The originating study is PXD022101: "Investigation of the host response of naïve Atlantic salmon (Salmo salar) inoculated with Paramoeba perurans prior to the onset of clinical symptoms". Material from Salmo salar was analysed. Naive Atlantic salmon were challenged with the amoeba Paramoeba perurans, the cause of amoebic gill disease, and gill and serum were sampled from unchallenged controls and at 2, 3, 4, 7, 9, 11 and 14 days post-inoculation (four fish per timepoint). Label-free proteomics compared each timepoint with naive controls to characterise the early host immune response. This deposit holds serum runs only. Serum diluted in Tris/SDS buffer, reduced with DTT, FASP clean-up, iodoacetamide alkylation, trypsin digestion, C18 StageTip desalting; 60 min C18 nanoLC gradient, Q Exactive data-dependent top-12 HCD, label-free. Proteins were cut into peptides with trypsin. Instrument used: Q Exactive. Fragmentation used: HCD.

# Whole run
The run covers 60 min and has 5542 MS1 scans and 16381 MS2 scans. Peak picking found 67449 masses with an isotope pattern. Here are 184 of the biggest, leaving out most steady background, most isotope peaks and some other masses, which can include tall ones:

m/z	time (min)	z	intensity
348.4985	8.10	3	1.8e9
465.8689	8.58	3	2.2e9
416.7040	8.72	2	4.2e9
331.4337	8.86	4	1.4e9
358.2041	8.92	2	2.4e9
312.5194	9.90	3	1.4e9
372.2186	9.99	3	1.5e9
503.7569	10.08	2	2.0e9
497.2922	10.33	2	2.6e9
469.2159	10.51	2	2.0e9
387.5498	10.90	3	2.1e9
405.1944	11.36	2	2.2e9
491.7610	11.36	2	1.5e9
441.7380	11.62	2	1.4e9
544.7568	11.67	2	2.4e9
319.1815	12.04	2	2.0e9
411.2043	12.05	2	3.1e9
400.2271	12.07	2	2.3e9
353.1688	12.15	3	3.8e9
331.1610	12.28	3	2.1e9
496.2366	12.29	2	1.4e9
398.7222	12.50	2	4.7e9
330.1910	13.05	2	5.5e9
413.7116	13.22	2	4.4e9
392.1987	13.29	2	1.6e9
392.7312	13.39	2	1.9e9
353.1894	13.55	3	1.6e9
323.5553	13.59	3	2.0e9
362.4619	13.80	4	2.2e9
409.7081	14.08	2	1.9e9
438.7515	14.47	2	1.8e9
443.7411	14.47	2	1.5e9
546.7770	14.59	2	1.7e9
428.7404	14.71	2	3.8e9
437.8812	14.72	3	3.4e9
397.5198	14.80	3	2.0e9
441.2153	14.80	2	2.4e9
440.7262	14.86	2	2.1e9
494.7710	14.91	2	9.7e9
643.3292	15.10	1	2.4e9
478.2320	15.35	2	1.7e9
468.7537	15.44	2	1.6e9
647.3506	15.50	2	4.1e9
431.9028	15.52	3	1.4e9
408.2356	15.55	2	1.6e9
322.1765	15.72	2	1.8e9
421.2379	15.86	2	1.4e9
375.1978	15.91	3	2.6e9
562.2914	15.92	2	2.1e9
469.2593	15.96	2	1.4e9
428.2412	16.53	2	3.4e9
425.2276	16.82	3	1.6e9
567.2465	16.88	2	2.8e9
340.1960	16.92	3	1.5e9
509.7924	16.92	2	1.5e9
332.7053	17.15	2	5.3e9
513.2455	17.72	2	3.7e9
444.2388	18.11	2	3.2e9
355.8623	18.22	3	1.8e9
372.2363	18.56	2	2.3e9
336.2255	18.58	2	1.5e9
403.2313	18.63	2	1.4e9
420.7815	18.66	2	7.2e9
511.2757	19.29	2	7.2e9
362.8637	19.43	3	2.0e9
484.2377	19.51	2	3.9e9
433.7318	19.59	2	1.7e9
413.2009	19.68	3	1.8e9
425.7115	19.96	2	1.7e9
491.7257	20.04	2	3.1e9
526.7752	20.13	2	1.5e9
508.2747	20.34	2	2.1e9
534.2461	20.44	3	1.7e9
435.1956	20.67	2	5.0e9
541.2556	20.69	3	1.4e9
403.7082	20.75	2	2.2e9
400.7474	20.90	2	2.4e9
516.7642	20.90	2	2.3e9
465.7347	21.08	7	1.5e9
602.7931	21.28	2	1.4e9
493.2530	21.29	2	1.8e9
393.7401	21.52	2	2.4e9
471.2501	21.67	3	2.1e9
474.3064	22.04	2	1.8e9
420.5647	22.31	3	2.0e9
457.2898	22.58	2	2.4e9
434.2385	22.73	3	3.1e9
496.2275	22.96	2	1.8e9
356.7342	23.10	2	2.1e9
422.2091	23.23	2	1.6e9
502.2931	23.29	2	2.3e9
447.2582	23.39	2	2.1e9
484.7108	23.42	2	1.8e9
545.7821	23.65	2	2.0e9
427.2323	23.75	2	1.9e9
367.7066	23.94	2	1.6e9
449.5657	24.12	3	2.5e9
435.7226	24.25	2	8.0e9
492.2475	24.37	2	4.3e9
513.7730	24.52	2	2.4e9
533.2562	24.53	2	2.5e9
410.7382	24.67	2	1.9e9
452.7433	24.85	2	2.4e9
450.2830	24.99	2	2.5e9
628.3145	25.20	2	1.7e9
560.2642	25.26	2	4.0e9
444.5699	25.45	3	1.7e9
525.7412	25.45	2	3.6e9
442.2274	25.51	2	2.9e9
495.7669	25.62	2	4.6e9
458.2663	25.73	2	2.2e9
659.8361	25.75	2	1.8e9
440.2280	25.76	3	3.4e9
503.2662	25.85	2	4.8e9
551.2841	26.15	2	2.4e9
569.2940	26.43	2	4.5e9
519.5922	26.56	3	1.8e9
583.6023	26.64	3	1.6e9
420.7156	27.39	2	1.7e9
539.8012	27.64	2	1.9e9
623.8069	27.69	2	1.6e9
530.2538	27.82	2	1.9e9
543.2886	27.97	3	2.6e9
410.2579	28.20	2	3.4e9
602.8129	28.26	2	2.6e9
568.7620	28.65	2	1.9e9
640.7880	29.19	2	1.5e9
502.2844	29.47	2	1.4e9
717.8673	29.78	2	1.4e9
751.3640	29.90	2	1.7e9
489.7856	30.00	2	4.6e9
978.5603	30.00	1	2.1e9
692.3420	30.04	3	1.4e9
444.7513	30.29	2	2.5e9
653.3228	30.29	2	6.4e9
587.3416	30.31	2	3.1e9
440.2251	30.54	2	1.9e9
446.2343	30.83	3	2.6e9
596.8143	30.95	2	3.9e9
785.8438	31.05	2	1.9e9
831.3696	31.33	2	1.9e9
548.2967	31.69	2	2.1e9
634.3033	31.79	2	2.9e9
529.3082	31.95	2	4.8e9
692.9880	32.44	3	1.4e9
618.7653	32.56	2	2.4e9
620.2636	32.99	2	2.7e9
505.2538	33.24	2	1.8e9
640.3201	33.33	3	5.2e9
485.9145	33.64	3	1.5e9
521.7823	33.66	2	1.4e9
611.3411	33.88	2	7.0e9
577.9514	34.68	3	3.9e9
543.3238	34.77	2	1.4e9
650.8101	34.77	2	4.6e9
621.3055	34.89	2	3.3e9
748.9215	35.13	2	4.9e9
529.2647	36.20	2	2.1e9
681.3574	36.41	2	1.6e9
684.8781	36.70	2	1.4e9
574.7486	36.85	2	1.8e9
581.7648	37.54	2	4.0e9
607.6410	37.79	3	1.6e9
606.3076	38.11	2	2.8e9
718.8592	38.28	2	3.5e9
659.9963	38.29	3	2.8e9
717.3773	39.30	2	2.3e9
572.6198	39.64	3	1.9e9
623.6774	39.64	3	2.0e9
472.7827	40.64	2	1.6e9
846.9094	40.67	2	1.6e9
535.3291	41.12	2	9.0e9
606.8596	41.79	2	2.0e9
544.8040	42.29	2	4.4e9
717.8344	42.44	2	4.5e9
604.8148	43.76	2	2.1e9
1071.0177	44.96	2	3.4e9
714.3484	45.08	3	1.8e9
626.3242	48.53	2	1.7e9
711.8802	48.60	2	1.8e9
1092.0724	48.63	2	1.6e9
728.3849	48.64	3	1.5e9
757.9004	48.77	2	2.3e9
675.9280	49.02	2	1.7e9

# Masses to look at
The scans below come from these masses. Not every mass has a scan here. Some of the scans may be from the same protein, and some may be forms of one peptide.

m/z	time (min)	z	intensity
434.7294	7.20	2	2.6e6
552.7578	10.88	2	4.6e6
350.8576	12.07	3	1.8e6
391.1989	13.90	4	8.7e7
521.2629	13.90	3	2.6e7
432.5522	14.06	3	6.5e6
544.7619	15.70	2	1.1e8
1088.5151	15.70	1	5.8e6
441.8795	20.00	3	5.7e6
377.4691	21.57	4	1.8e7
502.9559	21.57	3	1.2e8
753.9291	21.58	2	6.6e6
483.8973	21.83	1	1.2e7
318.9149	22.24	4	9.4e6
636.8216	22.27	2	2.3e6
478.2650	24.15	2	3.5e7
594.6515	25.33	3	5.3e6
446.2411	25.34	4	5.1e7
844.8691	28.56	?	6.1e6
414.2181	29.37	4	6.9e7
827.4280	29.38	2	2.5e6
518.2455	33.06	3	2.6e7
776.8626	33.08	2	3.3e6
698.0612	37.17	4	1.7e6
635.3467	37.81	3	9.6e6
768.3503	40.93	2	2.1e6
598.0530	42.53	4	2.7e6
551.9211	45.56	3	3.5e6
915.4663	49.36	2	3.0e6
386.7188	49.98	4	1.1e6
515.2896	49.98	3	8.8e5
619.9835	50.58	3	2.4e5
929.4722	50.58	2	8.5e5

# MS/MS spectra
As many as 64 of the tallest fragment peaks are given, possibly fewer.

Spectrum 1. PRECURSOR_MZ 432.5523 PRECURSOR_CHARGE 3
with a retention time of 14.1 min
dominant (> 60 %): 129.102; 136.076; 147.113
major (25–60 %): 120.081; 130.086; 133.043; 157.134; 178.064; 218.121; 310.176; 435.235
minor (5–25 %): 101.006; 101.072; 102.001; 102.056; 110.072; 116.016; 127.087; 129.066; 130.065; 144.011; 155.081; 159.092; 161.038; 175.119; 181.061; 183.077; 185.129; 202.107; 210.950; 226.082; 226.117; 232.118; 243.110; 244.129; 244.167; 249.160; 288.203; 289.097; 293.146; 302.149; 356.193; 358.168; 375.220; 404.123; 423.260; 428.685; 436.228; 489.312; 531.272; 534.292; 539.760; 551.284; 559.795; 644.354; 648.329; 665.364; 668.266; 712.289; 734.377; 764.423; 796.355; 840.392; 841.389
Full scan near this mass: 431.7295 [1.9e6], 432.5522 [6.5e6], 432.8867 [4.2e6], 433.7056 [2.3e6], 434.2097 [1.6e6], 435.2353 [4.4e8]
Marked peaks: 101.07 [imm. Q], 129.10 [y1-H2O], 130.09 [y1-NH3], 133.04 [a1], 136.08 [imm. Y], 147.11 [y1], 289.10 [b2], 293.15 [y2-NH3], 310.18 [y2], 356.19 [NQL internal], 404.12 [b3], 423.26 [y3], 428.69 [b7-NH3(2+)], 534.29 [y4-NH3], 559.80 [y9-NH3(2+)], 648.33 [y5-NH3], 665.36 [y5], 764.42 [y6]
Proposed sequence: C(cam)QDKVNQLYK
Confidence: 99%
Next best: none
From: a variant or close relative of Alpha-1,4 glucan phosphorylase (pygma, B5DG55)

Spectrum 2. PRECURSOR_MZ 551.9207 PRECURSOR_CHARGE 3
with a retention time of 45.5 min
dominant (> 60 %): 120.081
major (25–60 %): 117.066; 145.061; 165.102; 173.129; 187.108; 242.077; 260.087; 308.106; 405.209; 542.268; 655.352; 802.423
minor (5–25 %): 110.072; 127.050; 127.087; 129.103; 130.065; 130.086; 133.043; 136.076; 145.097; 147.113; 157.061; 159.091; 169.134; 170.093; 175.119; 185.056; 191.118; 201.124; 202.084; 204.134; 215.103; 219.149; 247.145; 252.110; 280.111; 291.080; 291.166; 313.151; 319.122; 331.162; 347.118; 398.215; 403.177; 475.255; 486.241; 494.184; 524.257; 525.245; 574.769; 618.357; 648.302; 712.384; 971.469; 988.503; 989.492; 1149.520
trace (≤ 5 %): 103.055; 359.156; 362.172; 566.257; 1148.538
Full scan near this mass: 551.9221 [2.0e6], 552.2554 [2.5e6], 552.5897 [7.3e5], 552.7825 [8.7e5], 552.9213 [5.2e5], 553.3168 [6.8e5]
Marked peaks: 110.07 [imm. H], 117.07 [a2], 120.08 [imm. F], 127.05 [b2-H2O], 129.10 [y1-H2O], 130.09 [y1-NH3], 133.04 [imm. C(cam)], 145.06 [b2], 147.11 [y1], 159.09 [imm. W], 187.11 [y2-NH3], 202.08 [NS internal], 204.13 [y2], 215.10 [DV internal], 219.15 [VF-CO internal], 242.08 [b3-H2O], 247.15 [VF internal], 252.11 [HN internal], 260.09 [b3], 280.11 [FC(cam)-CO internal], 291.17 [y3], 308.11 [FC(cam) internal], 319.12 [C(cam)W-CO internal], 331.16 [a4], 347.12 [C(cam)W internal], 359.16 [b4], 362.17 [DVF internal], 405.21 [y4], 486.24 [y8-NH3(2+)], 494.18 [FC(cam)W internal], 524.26 [y5-H2O], 525.25 [y5-NH3], 542.27 [y5], 566.26 [y9-NH3(2+)], 574.77 [y9(2+)], 648.30 [y10(2+)], 655.35 [y6], 802.42 [y7], 971.47 [y8-NH3], 988.50 [y8], 1148.54 [y9]
Proposed sequence: GSDVFC(cam)WFIHNSGK
Confidence: 99%
Next best: none
From: Inter-alpha-trypsin inhibitor heavy chain H2 (LOC106576198, A0A1S3N022)

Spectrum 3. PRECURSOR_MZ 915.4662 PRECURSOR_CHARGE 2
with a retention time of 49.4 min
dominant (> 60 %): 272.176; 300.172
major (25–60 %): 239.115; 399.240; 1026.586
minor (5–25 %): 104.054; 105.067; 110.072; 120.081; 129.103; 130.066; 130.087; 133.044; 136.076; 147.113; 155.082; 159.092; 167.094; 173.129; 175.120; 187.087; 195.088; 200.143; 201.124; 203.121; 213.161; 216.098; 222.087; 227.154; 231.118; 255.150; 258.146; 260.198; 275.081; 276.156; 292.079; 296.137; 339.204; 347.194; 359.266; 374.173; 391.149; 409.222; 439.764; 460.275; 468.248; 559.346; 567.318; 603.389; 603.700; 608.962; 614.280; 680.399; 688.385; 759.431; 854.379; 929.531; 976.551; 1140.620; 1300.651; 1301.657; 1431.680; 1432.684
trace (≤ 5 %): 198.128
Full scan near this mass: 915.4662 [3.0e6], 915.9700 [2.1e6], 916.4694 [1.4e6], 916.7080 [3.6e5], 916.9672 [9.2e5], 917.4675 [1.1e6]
Marked peaks: 104.05 [imm. M], 129.10 [y1-H2O], 130.09 [y1-NH3], 133.04 [imm. C(cam)], 147.11 [y1], 155.08 [PG internal], 159.09 [imm. W], 203.12 [VM-CO internal], 213.16 [LV internal], 231.12 [VM internal], 258.15 [y2-H2O], 272.18 [a2], 275.08 [C(cam)N internal], 276.16 [y2], 292.08 [MC(cam) internal], 300.17 [b2], 339.20 [PGLA internal], 347.19 [y3], 391.15 [VMC(cam) internal], 399.24 [b3], 460.28 [y4], 468.25 [PGLAE internal], 559.35 [y5], 567.32 [PGLAEV internal], 688.39 [y6], 759.43 [y7], 929.53 [y9], 1026.59 [y10], 1140.62 [y11], 1300.65 [y12], 1301.66 [y12 M+1], 1431.68 [y13], 1432.68 [y13 M+1]
Proposed sequence: WLVMC(cam)NPGLAEVIAEK
Confidence: 99%
Next best: none
From: a variant or close relative of Alpha-1,4 glucan phosphorylase (pygma, B5DG55)

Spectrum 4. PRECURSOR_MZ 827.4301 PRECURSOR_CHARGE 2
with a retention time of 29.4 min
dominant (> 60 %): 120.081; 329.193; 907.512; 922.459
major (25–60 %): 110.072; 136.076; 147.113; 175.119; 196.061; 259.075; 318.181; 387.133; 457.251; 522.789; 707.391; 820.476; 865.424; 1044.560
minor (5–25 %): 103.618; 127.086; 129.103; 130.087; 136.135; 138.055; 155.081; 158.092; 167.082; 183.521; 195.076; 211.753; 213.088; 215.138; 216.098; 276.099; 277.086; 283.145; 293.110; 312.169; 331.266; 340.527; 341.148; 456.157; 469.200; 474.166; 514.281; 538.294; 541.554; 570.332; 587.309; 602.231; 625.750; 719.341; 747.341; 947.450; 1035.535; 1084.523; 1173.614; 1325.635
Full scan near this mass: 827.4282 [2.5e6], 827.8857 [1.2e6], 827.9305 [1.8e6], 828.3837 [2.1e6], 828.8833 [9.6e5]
Marked peaks: 110.07 [imm. H], 120.08 [imm. F], 127.09 [PG-CO internal], 136.08 [imm. Y], 155.08 [PG internal], 158.09 [y1-NH3], 175.12 [y1], 293.11 [YE internal], 312.17 [y3-NH3], 318.18 [b3], 329.19 [y3], 457.25 [y4], 514.28 [y9-NH3(2+)], 522.79 [y9(2+)], 570.33 [y5], 587.31 [y10(2+)], 707.39 [y6], 747.34 [b6], 820.48 [y7], 907.51 [y8], 947.45 [b8], 1044.56 [y9], 1084.52 [b9], 1173.61 [y10]
Proposed sequence: LGFYEHSLHLQPGR
Confidence: 99%
Next best: none
From: Inter-alpha-trypsin inhibitor heavy chain H2 (LOC106576198, A0A1S3N022)

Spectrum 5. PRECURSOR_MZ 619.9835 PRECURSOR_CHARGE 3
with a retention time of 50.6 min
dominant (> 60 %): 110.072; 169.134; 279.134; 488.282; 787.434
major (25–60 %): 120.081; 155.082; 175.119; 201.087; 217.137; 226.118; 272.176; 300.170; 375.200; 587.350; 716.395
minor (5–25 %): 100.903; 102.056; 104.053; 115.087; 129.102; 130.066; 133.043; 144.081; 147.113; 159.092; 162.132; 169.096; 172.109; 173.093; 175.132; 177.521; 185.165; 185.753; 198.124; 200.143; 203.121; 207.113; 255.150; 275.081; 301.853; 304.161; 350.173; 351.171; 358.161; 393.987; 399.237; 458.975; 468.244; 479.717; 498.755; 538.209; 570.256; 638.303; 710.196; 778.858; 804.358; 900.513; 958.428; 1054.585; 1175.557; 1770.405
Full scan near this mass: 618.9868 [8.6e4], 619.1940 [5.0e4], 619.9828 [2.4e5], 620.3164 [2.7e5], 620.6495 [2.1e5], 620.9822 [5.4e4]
Marked peaks: 102.06 [imm. E], 104.05 [imm. M], 133.04 [imm. C(cam)], 159.09 [imm. W], 175.12 [y1], 272.18 [a2], 300.17 [b2], 304.16 [y2], 375.20 [y3], 399.24 [b3], 468.24 [PGLAE internal], 488.28 [y4], 587.35 [y5], 716.40 [y6], 787.43 [y7], 804.36 [b6], 900.51 [y8], 958.43 [b8], 1054.59 [y10]
Proposed sequence: WLVMC(cam)NPGLAEVIAER
Confidence: 99%
Next best: none
From: Alpha-1,4 glucan phosphorylase (pygma, B5DG55)

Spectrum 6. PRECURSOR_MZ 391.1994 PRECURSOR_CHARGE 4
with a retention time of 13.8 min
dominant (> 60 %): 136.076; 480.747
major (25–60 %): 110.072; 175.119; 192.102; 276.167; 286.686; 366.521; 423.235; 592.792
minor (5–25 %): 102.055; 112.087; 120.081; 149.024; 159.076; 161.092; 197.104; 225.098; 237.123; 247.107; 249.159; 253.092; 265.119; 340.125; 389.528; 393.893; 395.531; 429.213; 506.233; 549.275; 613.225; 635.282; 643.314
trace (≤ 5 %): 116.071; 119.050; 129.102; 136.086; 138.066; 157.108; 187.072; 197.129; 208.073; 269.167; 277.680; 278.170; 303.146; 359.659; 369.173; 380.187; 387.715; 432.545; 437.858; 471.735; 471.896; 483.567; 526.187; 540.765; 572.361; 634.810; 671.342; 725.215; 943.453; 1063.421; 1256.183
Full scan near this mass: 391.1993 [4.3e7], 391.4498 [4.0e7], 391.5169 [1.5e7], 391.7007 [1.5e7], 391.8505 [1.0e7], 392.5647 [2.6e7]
Marked peaks: 110.07 [imm. H], 112.09 [imm. R-NH3], 136.08 [imm. Y], 157.11 [y1-H2O], 159.08 [AS internal], 175.12 [y1], 187.07 [DA internal], 197.10 [SH-CO internal], 225.10 [SH internal], 237.12 [YT-CO internal], 247.11 [YT-H2O internal], 249.16 [a2], 253.09 [HD internal], 265.12 [YT internal], 278.17 [y4-NH3(2+)], 286.69 [y4(2+)], 340.13 [SHD internal], 366.52 [y9(3+)], 387.72 [y6(2+)], 395.53 [y10(3+)], 423.24 [y7(2+)], 429.21 [y11(3+)], 480.75 [y8(2+)], 483.57 [y12(3+)], 540.77 [y9-NH3(2+)], 549.28 [y9(2+)], 572.36 [y4], 592.79 [y10(2+)], 634.81 [y11-NH3(2+)], 643.31 [y11(2+)], 943.45 [y8-NH3]
Proposed sequence: IYTSHDASDQIRR
Confidence: 99%
Next best: none
From: Inter-alpha-trypsin inhibitor heavy chain H2 (LOC106576198, A0A1S3N022)

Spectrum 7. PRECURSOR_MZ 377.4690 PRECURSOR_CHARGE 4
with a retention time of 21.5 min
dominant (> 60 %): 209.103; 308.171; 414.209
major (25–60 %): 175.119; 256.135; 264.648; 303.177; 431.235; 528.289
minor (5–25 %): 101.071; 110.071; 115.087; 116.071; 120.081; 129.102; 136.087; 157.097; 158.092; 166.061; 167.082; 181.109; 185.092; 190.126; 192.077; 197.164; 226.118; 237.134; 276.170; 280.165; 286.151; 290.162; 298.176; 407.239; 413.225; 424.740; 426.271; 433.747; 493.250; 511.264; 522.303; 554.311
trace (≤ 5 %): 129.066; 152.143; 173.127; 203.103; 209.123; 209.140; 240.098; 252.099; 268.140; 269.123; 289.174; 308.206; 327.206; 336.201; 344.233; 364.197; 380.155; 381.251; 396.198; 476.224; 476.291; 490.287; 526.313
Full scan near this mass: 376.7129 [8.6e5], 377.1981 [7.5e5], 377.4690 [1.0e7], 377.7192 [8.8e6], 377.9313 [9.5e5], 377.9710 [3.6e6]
Marked peaks: 101.07 [imm. Q], 110.07 [imm. H], 120.08 [imm. F], 157.10 [PS-CO internal], 158.09 [y1-NH3], 167.08 [PS-H2O internal], 175.12 [y1], 181.11 [a2], 185.09 [PS internal], 209.10 [b2], 209.14 [HV-CO internal], 226.12 [PQ internal], 237.13 [HV internal], 256.14 [y4-NH3(2+)], 264.65 [y4(2+)], 276.17 [FK internal], 280.17 [PSL-H2O internal], 286.15 [y2-NH3], 290.16 [b3-H2O], 298.18 [PSL internal], 303.18 [y2], 308.17 [b3], 336.20 [HVV internal], 407.24 [b4], 413.23 [y3-H2O], 414.21 [y3-NH3], 424.74 [b8-H2O(2+)], 426.27 [KPSL internal], 431.24 [y3], 433.75 [b8(2+)], 490.29 [b9(2+)], 511.26 [y4-NH3], 526.31 [a5], 528.29 [y4], 554.31 [b5]
Proposed sequence: AHVVFKPSLPQQR
Confidence: 99%
Next best: none
From: Inter-alpha-trypsin inhibitor heavy chain H2 (LOC106576198, A0A1S3N022)

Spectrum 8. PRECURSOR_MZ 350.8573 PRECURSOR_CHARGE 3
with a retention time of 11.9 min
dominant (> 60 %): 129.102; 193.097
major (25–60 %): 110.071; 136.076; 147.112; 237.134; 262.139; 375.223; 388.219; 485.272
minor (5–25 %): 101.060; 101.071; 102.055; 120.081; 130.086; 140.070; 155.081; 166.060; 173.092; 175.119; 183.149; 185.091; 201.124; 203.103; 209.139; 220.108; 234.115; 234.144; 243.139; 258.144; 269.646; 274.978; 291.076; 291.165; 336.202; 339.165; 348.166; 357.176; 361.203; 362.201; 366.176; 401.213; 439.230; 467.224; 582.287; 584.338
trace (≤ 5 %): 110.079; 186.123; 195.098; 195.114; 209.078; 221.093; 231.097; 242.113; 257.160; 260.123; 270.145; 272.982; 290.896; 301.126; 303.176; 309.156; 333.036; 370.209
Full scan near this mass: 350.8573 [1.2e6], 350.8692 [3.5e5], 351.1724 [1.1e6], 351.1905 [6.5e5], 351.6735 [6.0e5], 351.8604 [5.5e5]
Marked peaks: 102.06 [imm. E], 110.07 [imm. H], 129.10 [y1-H2O], 130.09 [y1-NH3], 147.11 [y1], 203.10 [a2], 231.10 [b2], 234.12 [b4(2+)], 234.14 [y2], 242.11 [PGS internal], 243.14 [y5(2+)], 291.17 [y3], 336.20 [VHV internal], 339.17 [PPGS internal], 348.17 [EVH-H2O internal], 361.20 [y7(2+)], 366.18 [EVH internal], 370.21 [y4-H2O], 388.22 [y4], 439.23 [a4], 467.22 [b4], 485.27 [y5], 584.34 [y6]
Proposed sequence: TEVHVPPGSK
Confidence: 99%
Next best: none
From: Inter-alpha-trypsin inhibitor heavy chain H2 (LOC106576198, A0A1S3N022)

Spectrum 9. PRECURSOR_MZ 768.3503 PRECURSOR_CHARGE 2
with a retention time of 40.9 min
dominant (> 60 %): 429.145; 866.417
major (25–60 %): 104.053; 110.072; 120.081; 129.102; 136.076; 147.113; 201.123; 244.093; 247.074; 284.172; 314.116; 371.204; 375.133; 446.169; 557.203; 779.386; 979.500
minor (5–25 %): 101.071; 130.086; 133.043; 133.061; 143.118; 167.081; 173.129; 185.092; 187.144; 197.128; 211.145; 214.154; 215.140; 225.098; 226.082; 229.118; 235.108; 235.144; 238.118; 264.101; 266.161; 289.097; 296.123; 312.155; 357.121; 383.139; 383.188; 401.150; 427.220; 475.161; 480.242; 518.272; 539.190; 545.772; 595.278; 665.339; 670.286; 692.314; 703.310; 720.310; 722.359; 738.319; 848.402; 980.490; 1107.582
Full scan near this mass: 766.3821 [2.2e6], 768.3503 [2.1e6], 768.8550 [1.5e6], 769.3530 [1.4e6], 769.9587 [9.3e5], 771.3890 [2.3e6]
Marked peaks: 101.07 [imm. Q], 104.05 [imm. M], 110.07 [imm. H], 120.08 [imm. F], 129.10 [y1-H2O], 130.09 [y1-NH3], 147.11 [y1], 173.13 [IS-CO internal], 201.12 [IS internal], 225.10 [SH internal], 235.11 [FS internal], 244.09 [DQ internal], 247.07 [MD internal], 266.16 [y2-H2O], 284.17 [y2], 314.12 [b3], 371.20 [y3], 375.13 [MDQ internal], 401.15 [a4], 429.15 [b4], 446.17 [AMDQ internal], 518.27 [y4], 539.19 [b5-H2O], 545.77 [y10-NH3(2+)], 557.20 [b5], 665.34 [y5], 670.29 [b6], 722.36 [y6], 779.39 [y7], 848.40 [y8-H2O], 866.42 [y8], 979.50 [y9]
Proposed sequence: (pyro)-QAMDQISGGFFSHK
Confidence: 99%
Next best: none
From: Alpha-1,4 glucan phosphorylase (pygma, B5DG55)

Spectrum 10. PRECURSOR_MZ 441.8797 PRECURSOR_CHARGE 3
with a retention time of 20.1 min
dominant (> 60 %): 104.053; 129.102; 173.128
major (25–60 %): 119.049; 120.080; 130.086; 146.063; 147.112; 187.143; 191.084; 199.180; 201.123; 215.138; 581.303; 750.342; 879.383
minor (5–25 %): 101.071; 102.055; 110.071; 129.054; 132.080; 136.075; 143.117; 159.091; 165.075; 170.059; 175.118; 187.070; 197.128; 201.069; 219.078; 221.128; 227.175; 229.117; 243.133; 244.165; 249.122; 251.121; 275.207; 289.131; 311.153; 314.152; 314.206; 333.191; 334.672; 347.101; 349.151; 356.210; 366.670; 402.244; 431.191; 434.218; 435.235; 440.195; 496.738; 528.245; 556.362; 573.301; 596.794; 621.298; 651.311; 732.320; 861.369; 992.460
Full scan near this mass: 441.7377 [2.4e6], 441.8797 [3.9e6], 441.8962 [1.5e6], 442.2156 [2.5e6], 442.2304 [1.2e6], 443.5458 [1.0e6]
Marked peaks: 102.06 [imm. E], 104.05 [imm. M], 129.10 [y1-H2O], 130.09 [y1-NH3], 147.11 [y1], 191.08 [a2], 201.07 [b2-H2O], 219.08 [b2], 275.21 [y2], 311.15 [y5(2+)], 314.15 [b3-H2O], 314.21 [SLI internal], 347.10 [GEC(cam) internal], 366.67 [y6-H2O(2+)], 431.19 [y7-H2O(2+)], 435.24 [y3], 440.20 [y7(2+)], 496.74 [y8(2+)], 596.79 [y10(2+)], 621.30 [y5], 750.34 [y6], 861.37 [y7-H2O], 879.38 [y7], 992.46 [y8]
Proposed sequence: MSLIEEGEC(cam)KK
Confidence: 99%
Next best: none
From: Alpha-1,4 glucan phosphorylase (pygma, B5DG55)

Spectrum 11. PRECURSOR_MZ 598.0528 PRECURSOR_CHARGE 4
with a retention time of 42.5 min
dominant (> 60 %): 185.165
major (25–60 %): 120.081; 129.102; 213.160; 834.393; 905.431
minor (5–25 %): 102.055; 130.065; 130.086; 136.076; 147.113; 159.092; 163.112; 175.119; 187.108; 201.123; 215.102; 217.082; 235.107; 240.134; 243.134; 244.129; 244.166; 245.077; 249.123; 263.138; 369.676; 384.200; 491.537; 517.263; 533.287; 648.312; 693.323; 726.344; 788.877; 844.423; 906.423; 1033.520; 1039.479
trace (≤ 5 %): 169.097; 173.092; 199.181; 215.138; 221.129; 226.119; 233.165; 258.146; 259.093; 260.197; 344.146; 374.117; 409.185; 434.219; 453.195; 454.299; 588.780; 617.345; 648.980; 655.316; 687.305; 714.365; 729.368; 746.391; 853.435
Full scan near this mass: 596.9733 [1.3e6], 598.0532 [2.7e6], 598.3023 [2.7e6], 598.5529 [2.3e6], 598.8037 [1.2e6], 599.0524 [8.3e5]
Marked peaks: 102.06 [imm. E], 159.09 [imm. W], 175.12 [y1], 185.17 [a2], 187.11 [VD-CO internal], 213.16 [b2], 215.10 [VD internal], 215.14 [LE-CO internal], 217.08 [DE-CO internal], 240.13 [EK-H2O internal], 243.13 [LE internal], 244.13 [DK internal], 245.08 [DE internal], 258.15 [EK internal], 259.09 [EE internal], 344.15 [VDE internal], 374.12 [DEE internal], 409.19 [y6-NH3(2+)], 434.22 [y3], 517.26 [y8(2+)], 533.29 [y4], 648.31 [y5], 693.32 [y16(3+)], 726.34 [y17(3+)], 788.88 [y12(2+)], 834.39 [y6], 844.42 [y13-NH3(2+)], 905.43 [y7], 1033.52 [y8], 1039.48 [y16(2+)]
Proposed sequence: VLVDEEKLEWDKAWDVC(cam)VR
Confidence: 99%
Next best: none
From: Alpha-1,4 glucan phosphorylase (pygma, B5DG55)

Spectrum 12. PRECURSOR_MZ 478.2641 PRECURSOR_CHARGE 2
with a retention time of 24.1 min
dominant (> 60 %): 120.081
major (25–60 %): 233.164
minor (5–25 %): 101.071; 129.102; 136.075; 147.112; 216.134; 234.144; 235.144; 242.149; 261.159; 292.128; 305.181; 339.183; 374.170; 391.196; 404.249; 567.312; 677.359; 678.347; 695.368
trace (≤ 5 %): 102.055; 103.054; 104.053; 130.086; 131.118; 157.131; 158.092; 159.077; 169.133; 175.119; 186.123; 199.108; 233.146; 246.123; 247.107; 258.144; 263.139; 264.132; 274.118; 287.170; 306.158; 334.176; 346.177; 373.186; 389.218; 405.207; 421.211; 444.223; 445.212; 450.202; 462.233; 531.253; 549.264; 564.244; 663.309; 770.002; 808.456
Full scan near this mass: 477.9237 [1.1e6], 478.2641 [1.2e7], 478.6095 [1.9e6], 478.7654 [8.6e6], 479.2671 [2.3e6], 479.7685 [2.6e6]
Marked peaks: 101.07 [imm. Q], 120.08 [imm. F], 129.10 [y1-H2O], 130.09 [y1-NH3], 136.08 [imm. Y], 147.11 [y1], 159.08 [AS internal], 216.13 [y2-H2O], 233.16 [a2], 234.14 [y2], 235.14 [YV-CO internal], 242.15 [LQ internal], 258.14 [VAS internal], 261.16 [b2], 263.14 [YV internal], 264.13 [QY-CO internal], 287.17 [y3-H2O], 292.13 [QY internal], 305.18 [y3], 334.18 [YVA internal], 339.18 [y6-H2O(2+)], 389.22 [b3], 391.20 [QYV internal], 404.25 [y4], 462.23 [QYVA internal], 567.31 [y5], 677.36 [y6-H2O], 678.35 [y6-NH3], 695.37 [y6], 808.46 [y7]
Proposed sequence: FLQYVASK
Confidence: 99%
Next best: none
From: Alpha-1,4 glucan phosphorylase (pygma, B5DG55)

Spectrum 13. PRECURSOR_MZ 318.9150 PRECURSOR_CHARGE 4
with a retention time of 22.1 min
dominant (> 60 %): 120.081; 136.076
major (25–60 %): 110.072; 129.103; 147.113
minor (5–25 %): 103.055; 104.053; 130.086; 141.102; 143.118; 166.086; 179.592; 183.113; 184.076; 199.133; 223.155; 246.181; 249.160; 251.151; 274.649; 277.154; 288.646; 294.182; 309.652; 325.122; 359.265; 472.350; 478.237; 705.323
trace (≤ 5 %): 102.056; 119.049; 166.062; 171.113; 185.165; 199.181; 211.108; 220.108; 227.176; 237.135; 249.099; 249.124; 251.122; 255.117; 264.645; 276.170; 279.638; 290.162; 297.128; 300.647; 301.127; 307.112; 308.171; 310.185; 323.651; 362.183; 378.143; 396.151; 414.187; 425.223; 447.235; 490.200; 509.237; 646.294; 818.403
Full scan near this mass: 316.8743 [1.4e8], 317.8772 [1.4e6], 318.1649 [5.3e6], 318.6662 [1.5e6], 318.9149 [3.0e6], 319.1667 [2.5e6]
Marked peaks: 102.06 [imm. E], 110.07 [imm. H], 120.08 [imm. F], 129.10 [y1-H2O], 130.09 [y1-NH3], 136.08 [imm. Y], 143.12 [AV-CO internal], 147.11 [y1], 171.11 [AV internal], 223.16 [HL-CO internal], 237.14 [VH internal], 251.15 [HL internal], 279.64 [y4-H2O(2+)], 288.65 [y4(2+)], 308.17 [AVH internal], 378.14 [EEH-H2O internal], 396.15 [EEH internal], 447.24 [y3], 478.24 [y7(2+)], 509.24 [HLEE internal], 705.32 [y5], 818.40 [y6]
Proposed sequence: FAVHLEEHYK
Confidence: 99%
Next best: none
From: Alpha-1,4 glucan phosphorylase (pygma, B5DG55)

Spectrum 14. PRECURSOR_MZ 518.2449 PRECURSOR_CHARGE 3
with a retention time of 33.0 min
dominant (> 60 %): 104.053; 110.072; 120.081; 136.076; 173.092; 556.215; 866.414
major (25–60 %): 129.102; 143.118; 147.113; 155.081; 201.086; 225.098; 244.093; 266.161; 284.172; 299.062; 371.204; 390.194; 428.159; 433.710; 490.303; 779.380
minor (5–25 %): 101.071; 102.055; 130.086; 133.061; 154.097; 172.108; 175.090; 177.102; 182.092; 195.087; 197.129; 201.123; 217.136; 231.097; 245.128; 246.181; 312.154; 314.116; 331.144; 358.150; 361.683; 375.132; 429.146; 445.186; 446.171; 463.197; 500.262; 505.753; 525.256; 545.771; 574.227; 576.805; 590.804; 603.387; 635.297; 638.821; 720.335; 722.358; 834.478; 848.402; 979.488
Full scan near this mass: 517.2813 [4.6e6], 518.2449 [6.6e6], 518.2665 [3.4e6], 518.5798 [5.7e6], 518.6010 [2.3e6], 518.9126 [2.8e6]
Compared with scan 9, the neutral mass is about 17.03 Da heavier. Shared peaks include scan 9's y1, y2, y3, y6, y7, y8 and y9. Shifted by that mass: scan 9's b3 to 331.14, b4 to 446.17, b5 to 574.23.
Marked peaks: 101.07 [a1], 104.05 [imm. M], 110.07 [imm. H], 120.08 [imm. F], 129.10 [y1-H2O], 130.09 [y1-NH3], 147.11 [y1], 172.11 [a2], 177.10 [y3-H2O(2+)], 182.09 [b2-H2O], 201.12 [IS internal], 225.10 [SH internal], 244.09 [DQ internal], 266.16 [y2-H2O], 284.17 [y2], 314.12 [b3-NH3], 331.14 [b3], 361.68 [y6(2+)], 371.20 [y3], 375.13 [MDQ internal], 390.19 [y7(2+)], 428.16 [b4-H2O], 429.15 [b4-NH3], 433.71 [y8(2+)], 446.17 [b4], 500.26 [y4-H2O], 545.77 [y10-NH3(2+)], 556.22 [b5-H2O], 574.23 [b5], 722.36 [y6], 779.38 [y7], 848.40 [y8-H2O], 866.41 [y8], 979.49 [y9]
Proposed sequence: QAMDQISGGFFSHK
Confidence: 99%
Next best: none
From: Alpha-1,4 glucan phosphorylase (pygma, B5DG55)

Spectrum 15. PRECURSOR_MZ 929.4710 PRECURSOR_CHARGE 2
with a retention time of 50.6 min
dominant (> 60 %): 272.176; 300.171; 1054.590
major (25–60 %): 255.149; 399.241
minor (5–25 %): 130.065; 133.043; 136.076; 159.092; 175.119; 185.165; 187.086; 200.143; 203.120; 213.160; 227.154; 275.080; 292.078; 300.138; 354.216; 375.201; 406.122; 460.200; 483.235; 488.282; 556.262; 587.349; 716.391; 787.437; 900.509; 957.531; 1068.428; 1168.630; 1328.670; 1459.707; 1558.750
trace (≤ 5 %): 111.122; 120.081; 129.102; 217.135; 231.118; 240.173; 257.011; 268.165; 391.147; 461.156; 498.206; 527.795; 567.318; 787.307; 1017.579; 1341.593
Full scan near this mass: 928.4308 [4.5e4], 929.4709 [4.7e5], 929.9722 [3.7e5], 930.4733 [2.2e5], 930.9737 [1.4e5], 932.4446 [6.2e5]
Same neutral mass as scan 5, in a different charge state and at about the same time. Recurring here: scan 5's y1, y3, y4, y5, y6, y7, y8 and y10.
Marked peaks: 133.04 [imm. C(cam)], 159.09 [imm. W], 175.12 [y1], 185.17 [LV-CO internal], 203.12 [VM-CO internal], 213.16 [LV internal], 231.12 [VM internal], 268.17 [PGL internal], 272.18 [a2], 275.08 [C(cam)N internal], 292.08 [MC(cam) internal], 300.17 [b2], 375.20 [y3], 391.15 [VMC(cam) internal], 399.24 [b3], 406.12 [MC(cam)N internal], 488.28 [y4], 527.80 [y10(2+)], 587.35 [y5], 716.39 [y6], 787.44 [y7], 900.51 [y8], 957.53 [y9], 1054.59 [y10], 1168.63 [y11], 1328.67 [y12], 1459.71 [y13], 1558.75 [y14]
Proposed sequence: WLVMC(cam)NPGLAEVIAER
Confidence: 99%
Next best: none
From: Alpha-1,4 glucan phosphorylase (pygma, B5DG55)

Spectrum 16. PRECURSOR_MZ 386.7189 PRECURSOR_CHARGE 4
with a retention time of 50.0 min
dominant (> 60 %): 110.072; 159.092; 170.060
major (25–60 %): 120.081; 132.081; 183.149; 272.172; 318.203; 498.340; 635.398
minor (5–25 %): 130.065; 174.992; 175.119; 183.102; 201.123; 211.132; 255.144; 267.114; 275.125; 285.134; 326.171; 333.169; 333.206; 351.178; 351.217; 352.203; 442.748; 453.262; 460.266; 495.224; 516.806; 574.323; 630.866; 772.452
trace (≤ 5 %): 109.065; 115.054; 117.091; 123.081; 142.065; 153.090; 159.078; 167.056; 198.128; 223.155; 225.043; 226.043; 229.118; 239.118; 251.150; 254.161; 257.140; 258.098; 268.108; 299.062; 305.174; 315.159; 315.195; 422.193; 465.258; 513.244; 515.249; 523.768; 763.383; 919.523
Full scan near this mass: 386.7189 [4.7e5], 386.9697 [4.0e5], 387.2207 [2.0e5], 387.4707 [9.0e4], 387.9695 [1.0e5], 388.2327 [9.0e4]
Marked peaks: 110.07 [imm. H], 120.08 [imm. F], 159.09 [imm. W], 175.12 [y1], 201.12 [ID-CO internal], 223.16 [HL-CO internal], 229.12 [ID internal], 251.15 [HL internal], 254.16 [y2-H2O], 255.14 [y2-NH3], 257.14 [FH-CO internal], 272.17 [y2], 275.13 [HH internal], 285.13 [FH internal], 318.20 [y5(2+)], 326.17 [PID internal], 422.19 [FHH internal], 453.26 [y11(3+)], 460.27 [y7(2+)], 498.34 [y4], 513.24 [DLFH internal], 516.81 [y8(2+)], 523.77 [b8(2+)], 574.32 [y9(2+)], 630.87 [y10(2+)], 635.40 [y5], 772.45 [y6], 919.52 [y7]
Proposed sequence: WPIDLFHHLLPR
Confidence: 99%
Next best: none
From: Alpha-1,4 glucan phosphorylase (pygma, B5DG55)

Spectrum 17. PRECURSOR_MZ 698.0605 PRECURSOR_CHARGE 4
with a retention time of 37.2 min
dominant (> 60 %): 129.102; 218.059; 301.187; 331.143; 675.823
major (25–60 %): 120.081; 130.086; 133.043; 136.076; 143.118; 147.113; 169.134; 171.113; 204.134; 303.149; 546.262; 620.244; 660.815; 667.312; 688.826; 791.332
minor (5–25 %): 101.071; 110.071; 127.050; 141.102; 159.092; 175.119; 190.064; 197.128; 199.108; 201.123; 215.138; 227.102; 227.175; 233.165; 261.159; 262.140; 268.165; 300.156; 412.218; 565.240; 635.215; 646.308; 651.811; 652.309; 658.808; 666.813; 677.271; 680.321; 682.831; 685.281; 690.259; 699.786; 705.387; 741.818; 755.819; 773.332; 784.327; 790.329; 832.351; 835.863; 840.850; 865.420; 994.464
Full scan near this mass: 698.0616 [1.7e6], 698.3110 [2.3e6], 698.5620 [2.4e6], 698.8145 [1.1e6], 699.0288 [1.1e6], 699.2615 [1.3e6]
Marked peaks: -
Proposed sequence: unidentified

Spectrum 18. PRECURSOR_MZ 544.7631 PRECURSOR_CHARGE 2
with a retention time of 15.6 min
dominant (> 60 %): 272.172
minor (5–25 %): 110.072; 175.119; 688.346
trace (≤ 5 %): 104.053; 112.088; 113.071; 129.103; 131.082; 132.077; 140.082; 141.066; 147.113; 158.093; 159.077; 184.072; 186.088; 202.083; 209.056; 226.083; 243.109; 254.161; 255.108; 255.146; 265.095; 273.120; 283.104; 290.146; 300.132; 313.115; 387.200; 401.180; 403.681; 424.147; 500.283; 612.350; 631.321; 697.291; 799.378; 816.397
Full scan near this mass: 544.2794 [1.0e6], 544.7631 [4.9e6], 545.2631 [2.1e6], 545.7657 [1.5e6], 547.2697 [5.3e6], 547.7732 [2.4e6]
Marked peaks: 104.05 [imm. M], 112.09 [imm. R-NH3], 131.08 [a2], 141.07 [b2-H2O], 158.09 [y1-NH3], 159.08 [b2], 175.12 [y1], 184.07 [SN-H2O internal], 186.09 [QG internal], 202.08 [SN internal], 243.11 [NQ internal], 254.16 [y2-H2O], 255.11 [b3-H2O], 255.15 [y2-NH3], 272.17 [y2], 273.12 [b3], 300.13 [NQG internal], 387.20 [y3], 401.18 [b4], 500.28 [y4], 631.32 [y5], 688.35 [y6], 799.38 [y7-NH3]
Proposed sequence: ASNQGMIDPR
Confidence: 99%
Next best: none
From: Inter-alpha-trypsin inhibitor heavy chain H2 (LOC106576198, A0A1S3N022)

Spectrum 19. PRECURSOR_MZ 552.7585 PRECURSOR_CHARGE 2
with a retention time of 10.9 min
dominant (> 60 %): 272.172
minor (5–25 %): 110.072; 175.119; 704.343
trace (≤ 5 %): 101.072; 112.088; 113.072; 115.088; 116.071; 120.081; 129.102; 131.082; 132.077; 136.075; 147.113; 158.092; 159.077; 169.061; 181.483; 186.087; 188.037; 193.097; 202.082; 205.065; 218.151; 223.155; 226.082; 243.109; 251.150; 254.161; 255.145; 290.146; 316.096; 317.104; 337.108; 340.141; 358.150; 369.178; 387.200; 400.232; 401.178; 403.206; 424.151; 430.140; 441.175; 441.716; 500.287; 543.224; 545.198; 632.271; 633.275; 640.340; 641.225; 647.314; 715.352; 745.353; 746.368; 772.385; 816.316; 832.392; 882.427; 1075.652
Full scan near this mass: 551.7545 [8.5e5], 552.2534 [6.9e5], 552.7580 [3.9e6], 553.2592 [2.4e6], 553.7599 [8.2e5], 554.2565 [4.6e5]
Relative to scan 18, this peptide measures about 15.99 Da heavier. Recurring here: scan 18's b2, b4, y1, y2, y3 and y4. Moved by the same mass: that scan's y5 to 647.31, y6 to 704.34.
Marked peaks: 101.07 [imm. Q], 112.09 [imm. R-NH3], 131.08 [a2], 158.09 [y1-NH3], 159.08 [b2], 175.12 [y1], 186.09 [QG internal], 202.08 [SN internal], 205.07 [GM(ox) internal], 243.11 [NQ internal], 254.16 [y2-H2O], 255.15 [y2-NH3], 272.17 [y2], 387.20 [y3], 401.18 [b4], 441.18 [b5-NH3], 500.29 [y4], 640.34 [y6-CH4SO], 647.31 [y5], 704.34 [y6], 816.32 [b8-NH3], 832.39 [y7]
Proposed sequence: ASNQGM(ox)IDPR
Confidence: 99%
Next best: none
From: Inter-alpha-trypsin inhibitor heavy chain H2 (LOC106576198, A0A1S3N022)

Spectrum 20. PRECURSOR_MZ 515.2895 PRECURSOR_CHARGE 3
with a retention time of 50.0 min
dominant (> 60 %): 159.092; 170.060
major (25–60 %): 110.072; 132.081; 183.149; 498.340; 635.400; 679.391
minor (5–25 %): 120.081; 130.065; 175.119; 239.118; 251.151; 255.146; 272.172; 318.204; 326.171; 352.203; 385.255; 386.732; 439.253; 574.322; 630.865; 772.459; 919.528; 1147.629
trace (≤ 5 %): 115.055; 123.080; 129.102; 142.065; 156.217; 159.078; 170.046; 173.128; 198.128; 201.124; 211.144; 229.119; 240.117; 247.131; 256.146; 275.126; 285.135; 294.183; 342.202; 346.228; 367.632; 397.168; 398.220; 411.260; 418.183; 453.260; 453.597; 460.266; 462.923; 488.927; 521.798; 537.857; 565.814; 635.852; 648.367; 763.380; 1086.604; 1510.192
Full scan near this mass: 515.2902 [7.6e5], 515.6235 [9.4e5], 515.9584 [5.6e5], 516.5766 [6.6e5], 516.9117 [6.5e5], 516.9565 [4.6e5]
Same neutral mass as scan 16, at another charge and at about the same time. Shared peaks include scan 16's y5, y5(2+), y6, y7, y7(2+), y9(2+), y10(2+) and y11(3+).
Marked peaks: 110.07 [imm. H], 120.08 [imm. F], 159.09 [imm. W], 175.12 [y1], 183.15 [PI-CO internal], 201.12 [ID-CO internal], 211.14 [PI internal], 229.12 [ID internal], 247.13 [HH-CO internal], 251.15 [HL internal], 255.15 [y2-NH3], 256.15 [a2], 272.17 [y2], 275.13 [HH internal], 285.14 [FH internal], 318.20 [y5(2+)], 326.17 [PID internal], 342.20 [IDL internal], 385.26 [y3], 386.73 [y6(2+)], 398.22 [LFH internal], 439.25 [PIDL internal], 453.26 [y11(3+)], 453.60 [y11(3+) M+1], 460.27 [y7(2+)], 498.34 [y4], 565.81 [y9-NH3(2+)], 574.32 [y9(2+)], 630.87 [y10(2+)], 635.40 [y5], 679.39 [y11(2+)], 772.46 [y6], 919.53 [y7], 1147.63 [y9]
Proposed sequence: WPIDLFHHLLPR
Confidence: 99%
Next best: none
From: Alpha-1,4 glucan phosphorylase (pygma, B5DG55)

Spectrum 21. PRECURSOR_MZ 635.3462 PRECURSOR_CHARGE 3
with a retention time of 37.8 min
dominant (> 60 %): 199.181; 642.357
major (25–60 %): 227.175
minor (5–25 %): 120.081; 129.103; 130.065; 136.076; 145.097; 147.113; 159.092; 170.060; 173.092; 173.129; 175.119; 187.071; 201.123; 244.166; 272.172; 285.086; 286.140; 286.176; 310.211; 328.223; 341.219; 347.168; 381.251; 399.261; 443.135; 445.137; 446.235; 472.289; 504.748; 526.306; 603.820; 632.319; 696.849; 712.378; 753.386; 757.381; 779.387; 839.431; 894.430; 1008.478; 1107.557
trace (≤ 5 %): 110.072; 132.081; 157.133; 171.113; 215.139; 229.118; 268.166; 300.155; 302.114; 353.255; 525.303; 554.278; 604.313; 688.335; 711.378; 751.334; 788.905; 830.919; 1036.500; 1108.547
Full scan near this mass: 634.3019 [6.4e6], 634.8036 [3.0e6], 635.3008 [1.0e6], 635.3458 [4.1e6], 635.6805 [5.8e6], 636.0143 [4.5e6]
Marked peaks: 110.07 [imm. H], 145.10 [TA-CO internal], 171.11 [IG internal], 173.09 [TA internal], 175.12 [y1], 187.07 [GE internal], 199.18 [a2], 201.12 [EV-CO internal], 215.14 [IT internal], 227.18 [b2], 229.12 [EV internal], 268.17 [ITA-H2O internal], 286.14 [GEV internal], 286.18 [ITA internal], 300.16 [IGE internal], 310.21 [b3-H2O], 328.22 [b3], 347.17 [y3], 381.25 [b4-H2O], 399.26 [b4], 446.24 [y4], 504.75 [y9(2+)], 554.28 [y10(2+)], 603.82 [y11(2+)], 642.36 [y6], 688.34 [y13-NH3(2+)], 696.85 [y13(2+)], 753.39 [y14(2+)], 757.38 [y7], 788.91 [y15(2+)], 830.92 [y16-NH3(2+)], 839.43 [y16(2+)], 894.43 [y8], 1008.48 [y9], 1107.56 [y10]
Proposed sequence: LITAIGEVVNHDPVVGDR
Confidence: 99%
Next best: none
From: a variant or close relative of Alpha-1,4 glucan phosphorylase (pygma, B5DG55)

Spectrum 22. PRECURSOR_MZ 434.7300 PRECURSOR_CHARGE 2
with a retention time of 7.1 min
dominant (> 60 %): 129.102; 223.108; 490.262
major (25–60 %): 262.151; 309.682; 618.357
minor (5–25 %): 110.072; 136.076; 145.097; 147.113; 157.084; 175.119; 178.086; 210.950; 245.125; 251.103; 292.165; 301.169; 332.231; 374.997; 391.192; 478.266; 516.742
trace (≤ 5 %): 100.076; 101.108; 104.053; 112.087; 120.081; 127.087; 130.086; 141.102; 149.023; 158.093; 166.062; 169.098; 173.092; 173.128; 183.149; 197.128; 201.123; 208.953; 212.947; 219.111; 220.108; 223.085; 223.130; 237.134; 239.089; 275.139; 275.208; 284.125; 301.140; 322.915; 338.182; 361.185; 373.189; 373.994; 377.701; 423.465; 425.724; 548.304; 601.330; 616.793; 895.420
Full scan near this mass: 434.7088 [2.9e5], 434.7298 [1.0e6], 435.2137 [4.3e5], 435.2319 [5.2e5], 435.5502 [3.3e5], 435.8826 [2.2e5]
Marked peaks: 101.11 [imm. K], 112.09 [imm. R-NH3], 136.08 [imm. Y], 158.09 [y1-NH3], 175.12 [y1], 223.11 [a2], 245.13 [y2-NH3], 251.10 [b2], 262.15 [y2], 292.17 [YK internal], 301.17 [y5-NH3(2+)], 309.68 [y5(2+)], 361.19 [b3-H2O], 391.19 [y3], 425.72 [p-H2O(2+)], 478.27 [b4], 490.26 [y4], 601.33 [y5-NH3], 618.36 [y5]
Proposed sequence: SYKVESR
Confidence: 99%
Next best: none
From: Inter-alpha-trypsin inhibitor heavy chain H2 (LOC106576198, A0A1S3N022)

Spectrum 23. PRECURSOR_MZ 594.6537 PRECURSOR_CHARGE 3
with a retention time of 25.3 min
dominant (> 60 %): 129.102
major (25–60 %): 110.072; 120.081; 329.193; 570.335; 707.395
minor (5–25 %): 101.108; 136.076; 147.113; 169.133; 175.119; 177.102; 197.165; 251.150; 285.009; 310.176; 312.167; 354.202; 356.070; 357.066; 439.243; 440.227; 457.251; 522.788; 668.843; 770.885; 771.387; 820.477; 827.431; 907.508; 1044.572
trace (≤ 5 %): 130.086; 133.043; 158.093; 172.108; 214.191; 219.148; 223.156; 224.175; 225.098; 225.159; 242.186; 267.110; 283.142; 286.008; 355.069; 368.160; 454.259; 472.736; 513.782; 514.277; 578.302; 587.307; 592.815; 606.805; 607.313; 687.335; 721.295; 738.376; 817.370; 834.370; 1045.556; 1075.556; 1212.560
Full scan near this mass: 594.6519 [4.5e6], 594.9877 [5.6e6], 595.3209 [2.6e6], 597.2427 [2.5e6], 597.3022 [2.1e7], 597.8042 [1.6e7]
Compared with scan 4, the neutral mass is about 128.09 Da heavier. Recurring here: scan 4's y4, y5, y6, y7, y8, y9, y9(2+) and y10(2+). Moved by the same mass: that scan's b8 to 1075.56 (b9 here).
Marked peaks: 101.11 [a1], 110.07 [imm. H], 120.08 [imm. F], 136.08 [imm. Y], 158.09 [y1-NH3], 175.12 [y1], 214.19 [a2], 223.16 [LH-CO internal], 224.18 [b2-H2O], 225.10 [HS internal], 225.16 [b2-NH3], 242.19 [b2], 251.15 [LH internal], 267.11 [EH internal], 283.14 [QPG internal], 312.17 [y3-NH3], 329.19 [y3], 354.20 [y6(2+)], 368.16 [GFY internal], 439.24 [y4-H2O], 440.23 [y4-NH3], 454.26 [y8(2+)], 457.25 [y4], 472.74 [b8-H2O(2+)], 513.78 [y9-H2O(2+)], 514.28 [y9-NH3(2+)], 522.79 [y9(2+)], 570.34 [y5], 578.30 [y10-H2O(2+)], 587.31 [y10(2+)], 606.81 [b10(2+)], 668.84 [y11(2+)], 707.40 [y6], 738.38 [b6], 770.89 [y13(2+)], 771.39 [y13(2+) M+1], 820.48 [y7], 827.43 [y14(2+)], 907.51 [y8], 1044.57 [y9], 1075.56 [b9]
Proposed sequence: KLGFYEHSLHLQPGR
Confidence: 99%
Next best: none
From: Inter-alpha-trypsin inhibitor heavy chain H2 (LOC106576198, A0A1S3N022)

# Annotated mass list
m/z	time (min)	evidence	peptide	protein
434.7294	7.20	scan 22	SYKVESR	Inter-alpha-trypsin inhibitor heavy chain H2 (A0A1S3N022)
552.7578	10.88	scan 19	ASNQGM(ox)IDPR	Inter-alpha-trypsin inhibitor heavy chain H2 (A0A1S3N022)
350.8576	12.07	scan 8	TEVHVPPGSK	Inter-alpha-trypsin inhibitor heavy chain H2 (A0A1S3N022)
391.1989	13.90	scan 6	IYTSHDASDQIRR	Inter-alpha-trypsin inhibitor heavy chain H2 (A0A1S3N022)
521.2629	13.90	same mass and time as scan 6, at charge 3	IYTSHDASDQIRR	Inter-alpha-trypsin inhibitor heavy chain H2 (A0A1S3N022)
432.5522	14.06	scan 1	C(cam)QDKVNQLYK	a variant or close relative of pygma
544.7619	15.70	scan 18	ASNQGMIDPR	Inter-alpha-trypsin inhibitor heavy chain H2 (A0A1S3N022)
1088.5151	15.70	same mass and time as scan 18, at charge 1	ASNQGMIDPR	Inter-alpha-trypsin inhibitor heavy chain H2 (A0A1S3N022)
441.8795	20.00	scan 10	MSLIEEGEC(cam)KK	pygma
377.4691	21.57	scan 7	AHVVFKPSLPQQR	Inter-alpha-trypsin inhibitor heavy chain H2 (A0A1S3N022)
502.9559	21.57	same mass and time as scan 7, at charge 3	AHVVFKPSLPQQR	Inter-alpha-trypsin inhibitor heavy chain H2 (A0A1S3N022)
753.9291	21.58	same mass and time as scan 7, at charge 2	AHVVFKPSLPQQR	Inter-alpha-trypsin inhibitor heavy chain H2 (A0A1S3N022)
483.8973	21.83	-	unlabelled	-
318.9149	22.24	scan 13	FAVHLEEHYK	pygma
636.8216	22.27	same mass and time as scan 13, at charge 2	FAVHLEEHYK	pygma
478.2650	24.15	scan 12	FLQYVASK	pygma
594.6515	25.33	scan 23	KLGFYEHSLHLQPGR	Inter-alpha-trypsin inhibitor heavy chain H2 (A0A1S3N022)
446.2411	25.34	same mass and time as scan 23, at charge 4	KLGFYEHSLHLQPGR	Inter-alpha-trypsin inhibitor heavy chain H2 (A0A1S3N022)
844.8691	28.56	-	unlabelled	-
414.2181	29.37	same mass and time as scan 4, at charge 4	LGFYEHSLHLQPGR	Inter-alpha-trypsin inhibitor heavy chain H2 (A0A1S3N022)
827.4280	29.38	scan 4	LGFYEHSLHLQPGR	Inter-alpha-trypsin inhibitor heavy chain H2 (A0A1S3N022)
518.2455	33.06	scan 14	QAMDQISGGFFSHK	pygma
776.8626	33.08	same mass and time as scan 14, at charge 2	QAMDQISGGFFSHK	pygma
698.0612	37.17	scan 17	unlabelled	-
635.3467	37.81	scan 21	LITAIGEVVNHDPVVGDR	a variant or close relative of pygma
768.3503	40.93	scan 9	(pyro)-QAMDQISGGFFSHK	pygma
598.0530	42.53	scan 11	VLVDEEKLEWDKAWDVC(cam)VR	pygma
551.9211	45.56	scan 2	GSDVFC(cam)WFIHNSGK	Inter-alpha-trypsin inhibitor heavy chain H2 (A0A1S3N022)
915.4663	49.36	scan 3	WLVMC(cam)NPGLAEVIAEK	a variant or close relative of pygma
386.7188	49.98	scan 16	WPIDLFHHLLPR	pygma
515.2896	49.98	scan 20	WPIDLFHHLLPR	pygma
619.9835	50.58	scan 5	WLVMC(cam)NPGLAEVIAER	pygma
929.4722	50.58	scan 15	WLVMC(cam)NPGLAEVIAER	pygma

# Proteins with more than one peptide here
- Scans 1, 3, 5, 9, 10, 11, 12, 13, 14, 15, 16, 20 and 21: 10 peptides of Alpha-1,4 glucan phosphorylase (pygma, B5DG55) or of its close relatives.
- Scans 2, 4, 6, 7, 8, 18, 19, 22 and 23: 8 peptides of Inter-alpha-trypsin inhibitor heavy chain H2 (LOC106576198, A0A1S3N022). These scans cover residues 65-71, 158-167, 181-195, 238-250, 393-402, 467-479 and 903-916 of its 939 residues.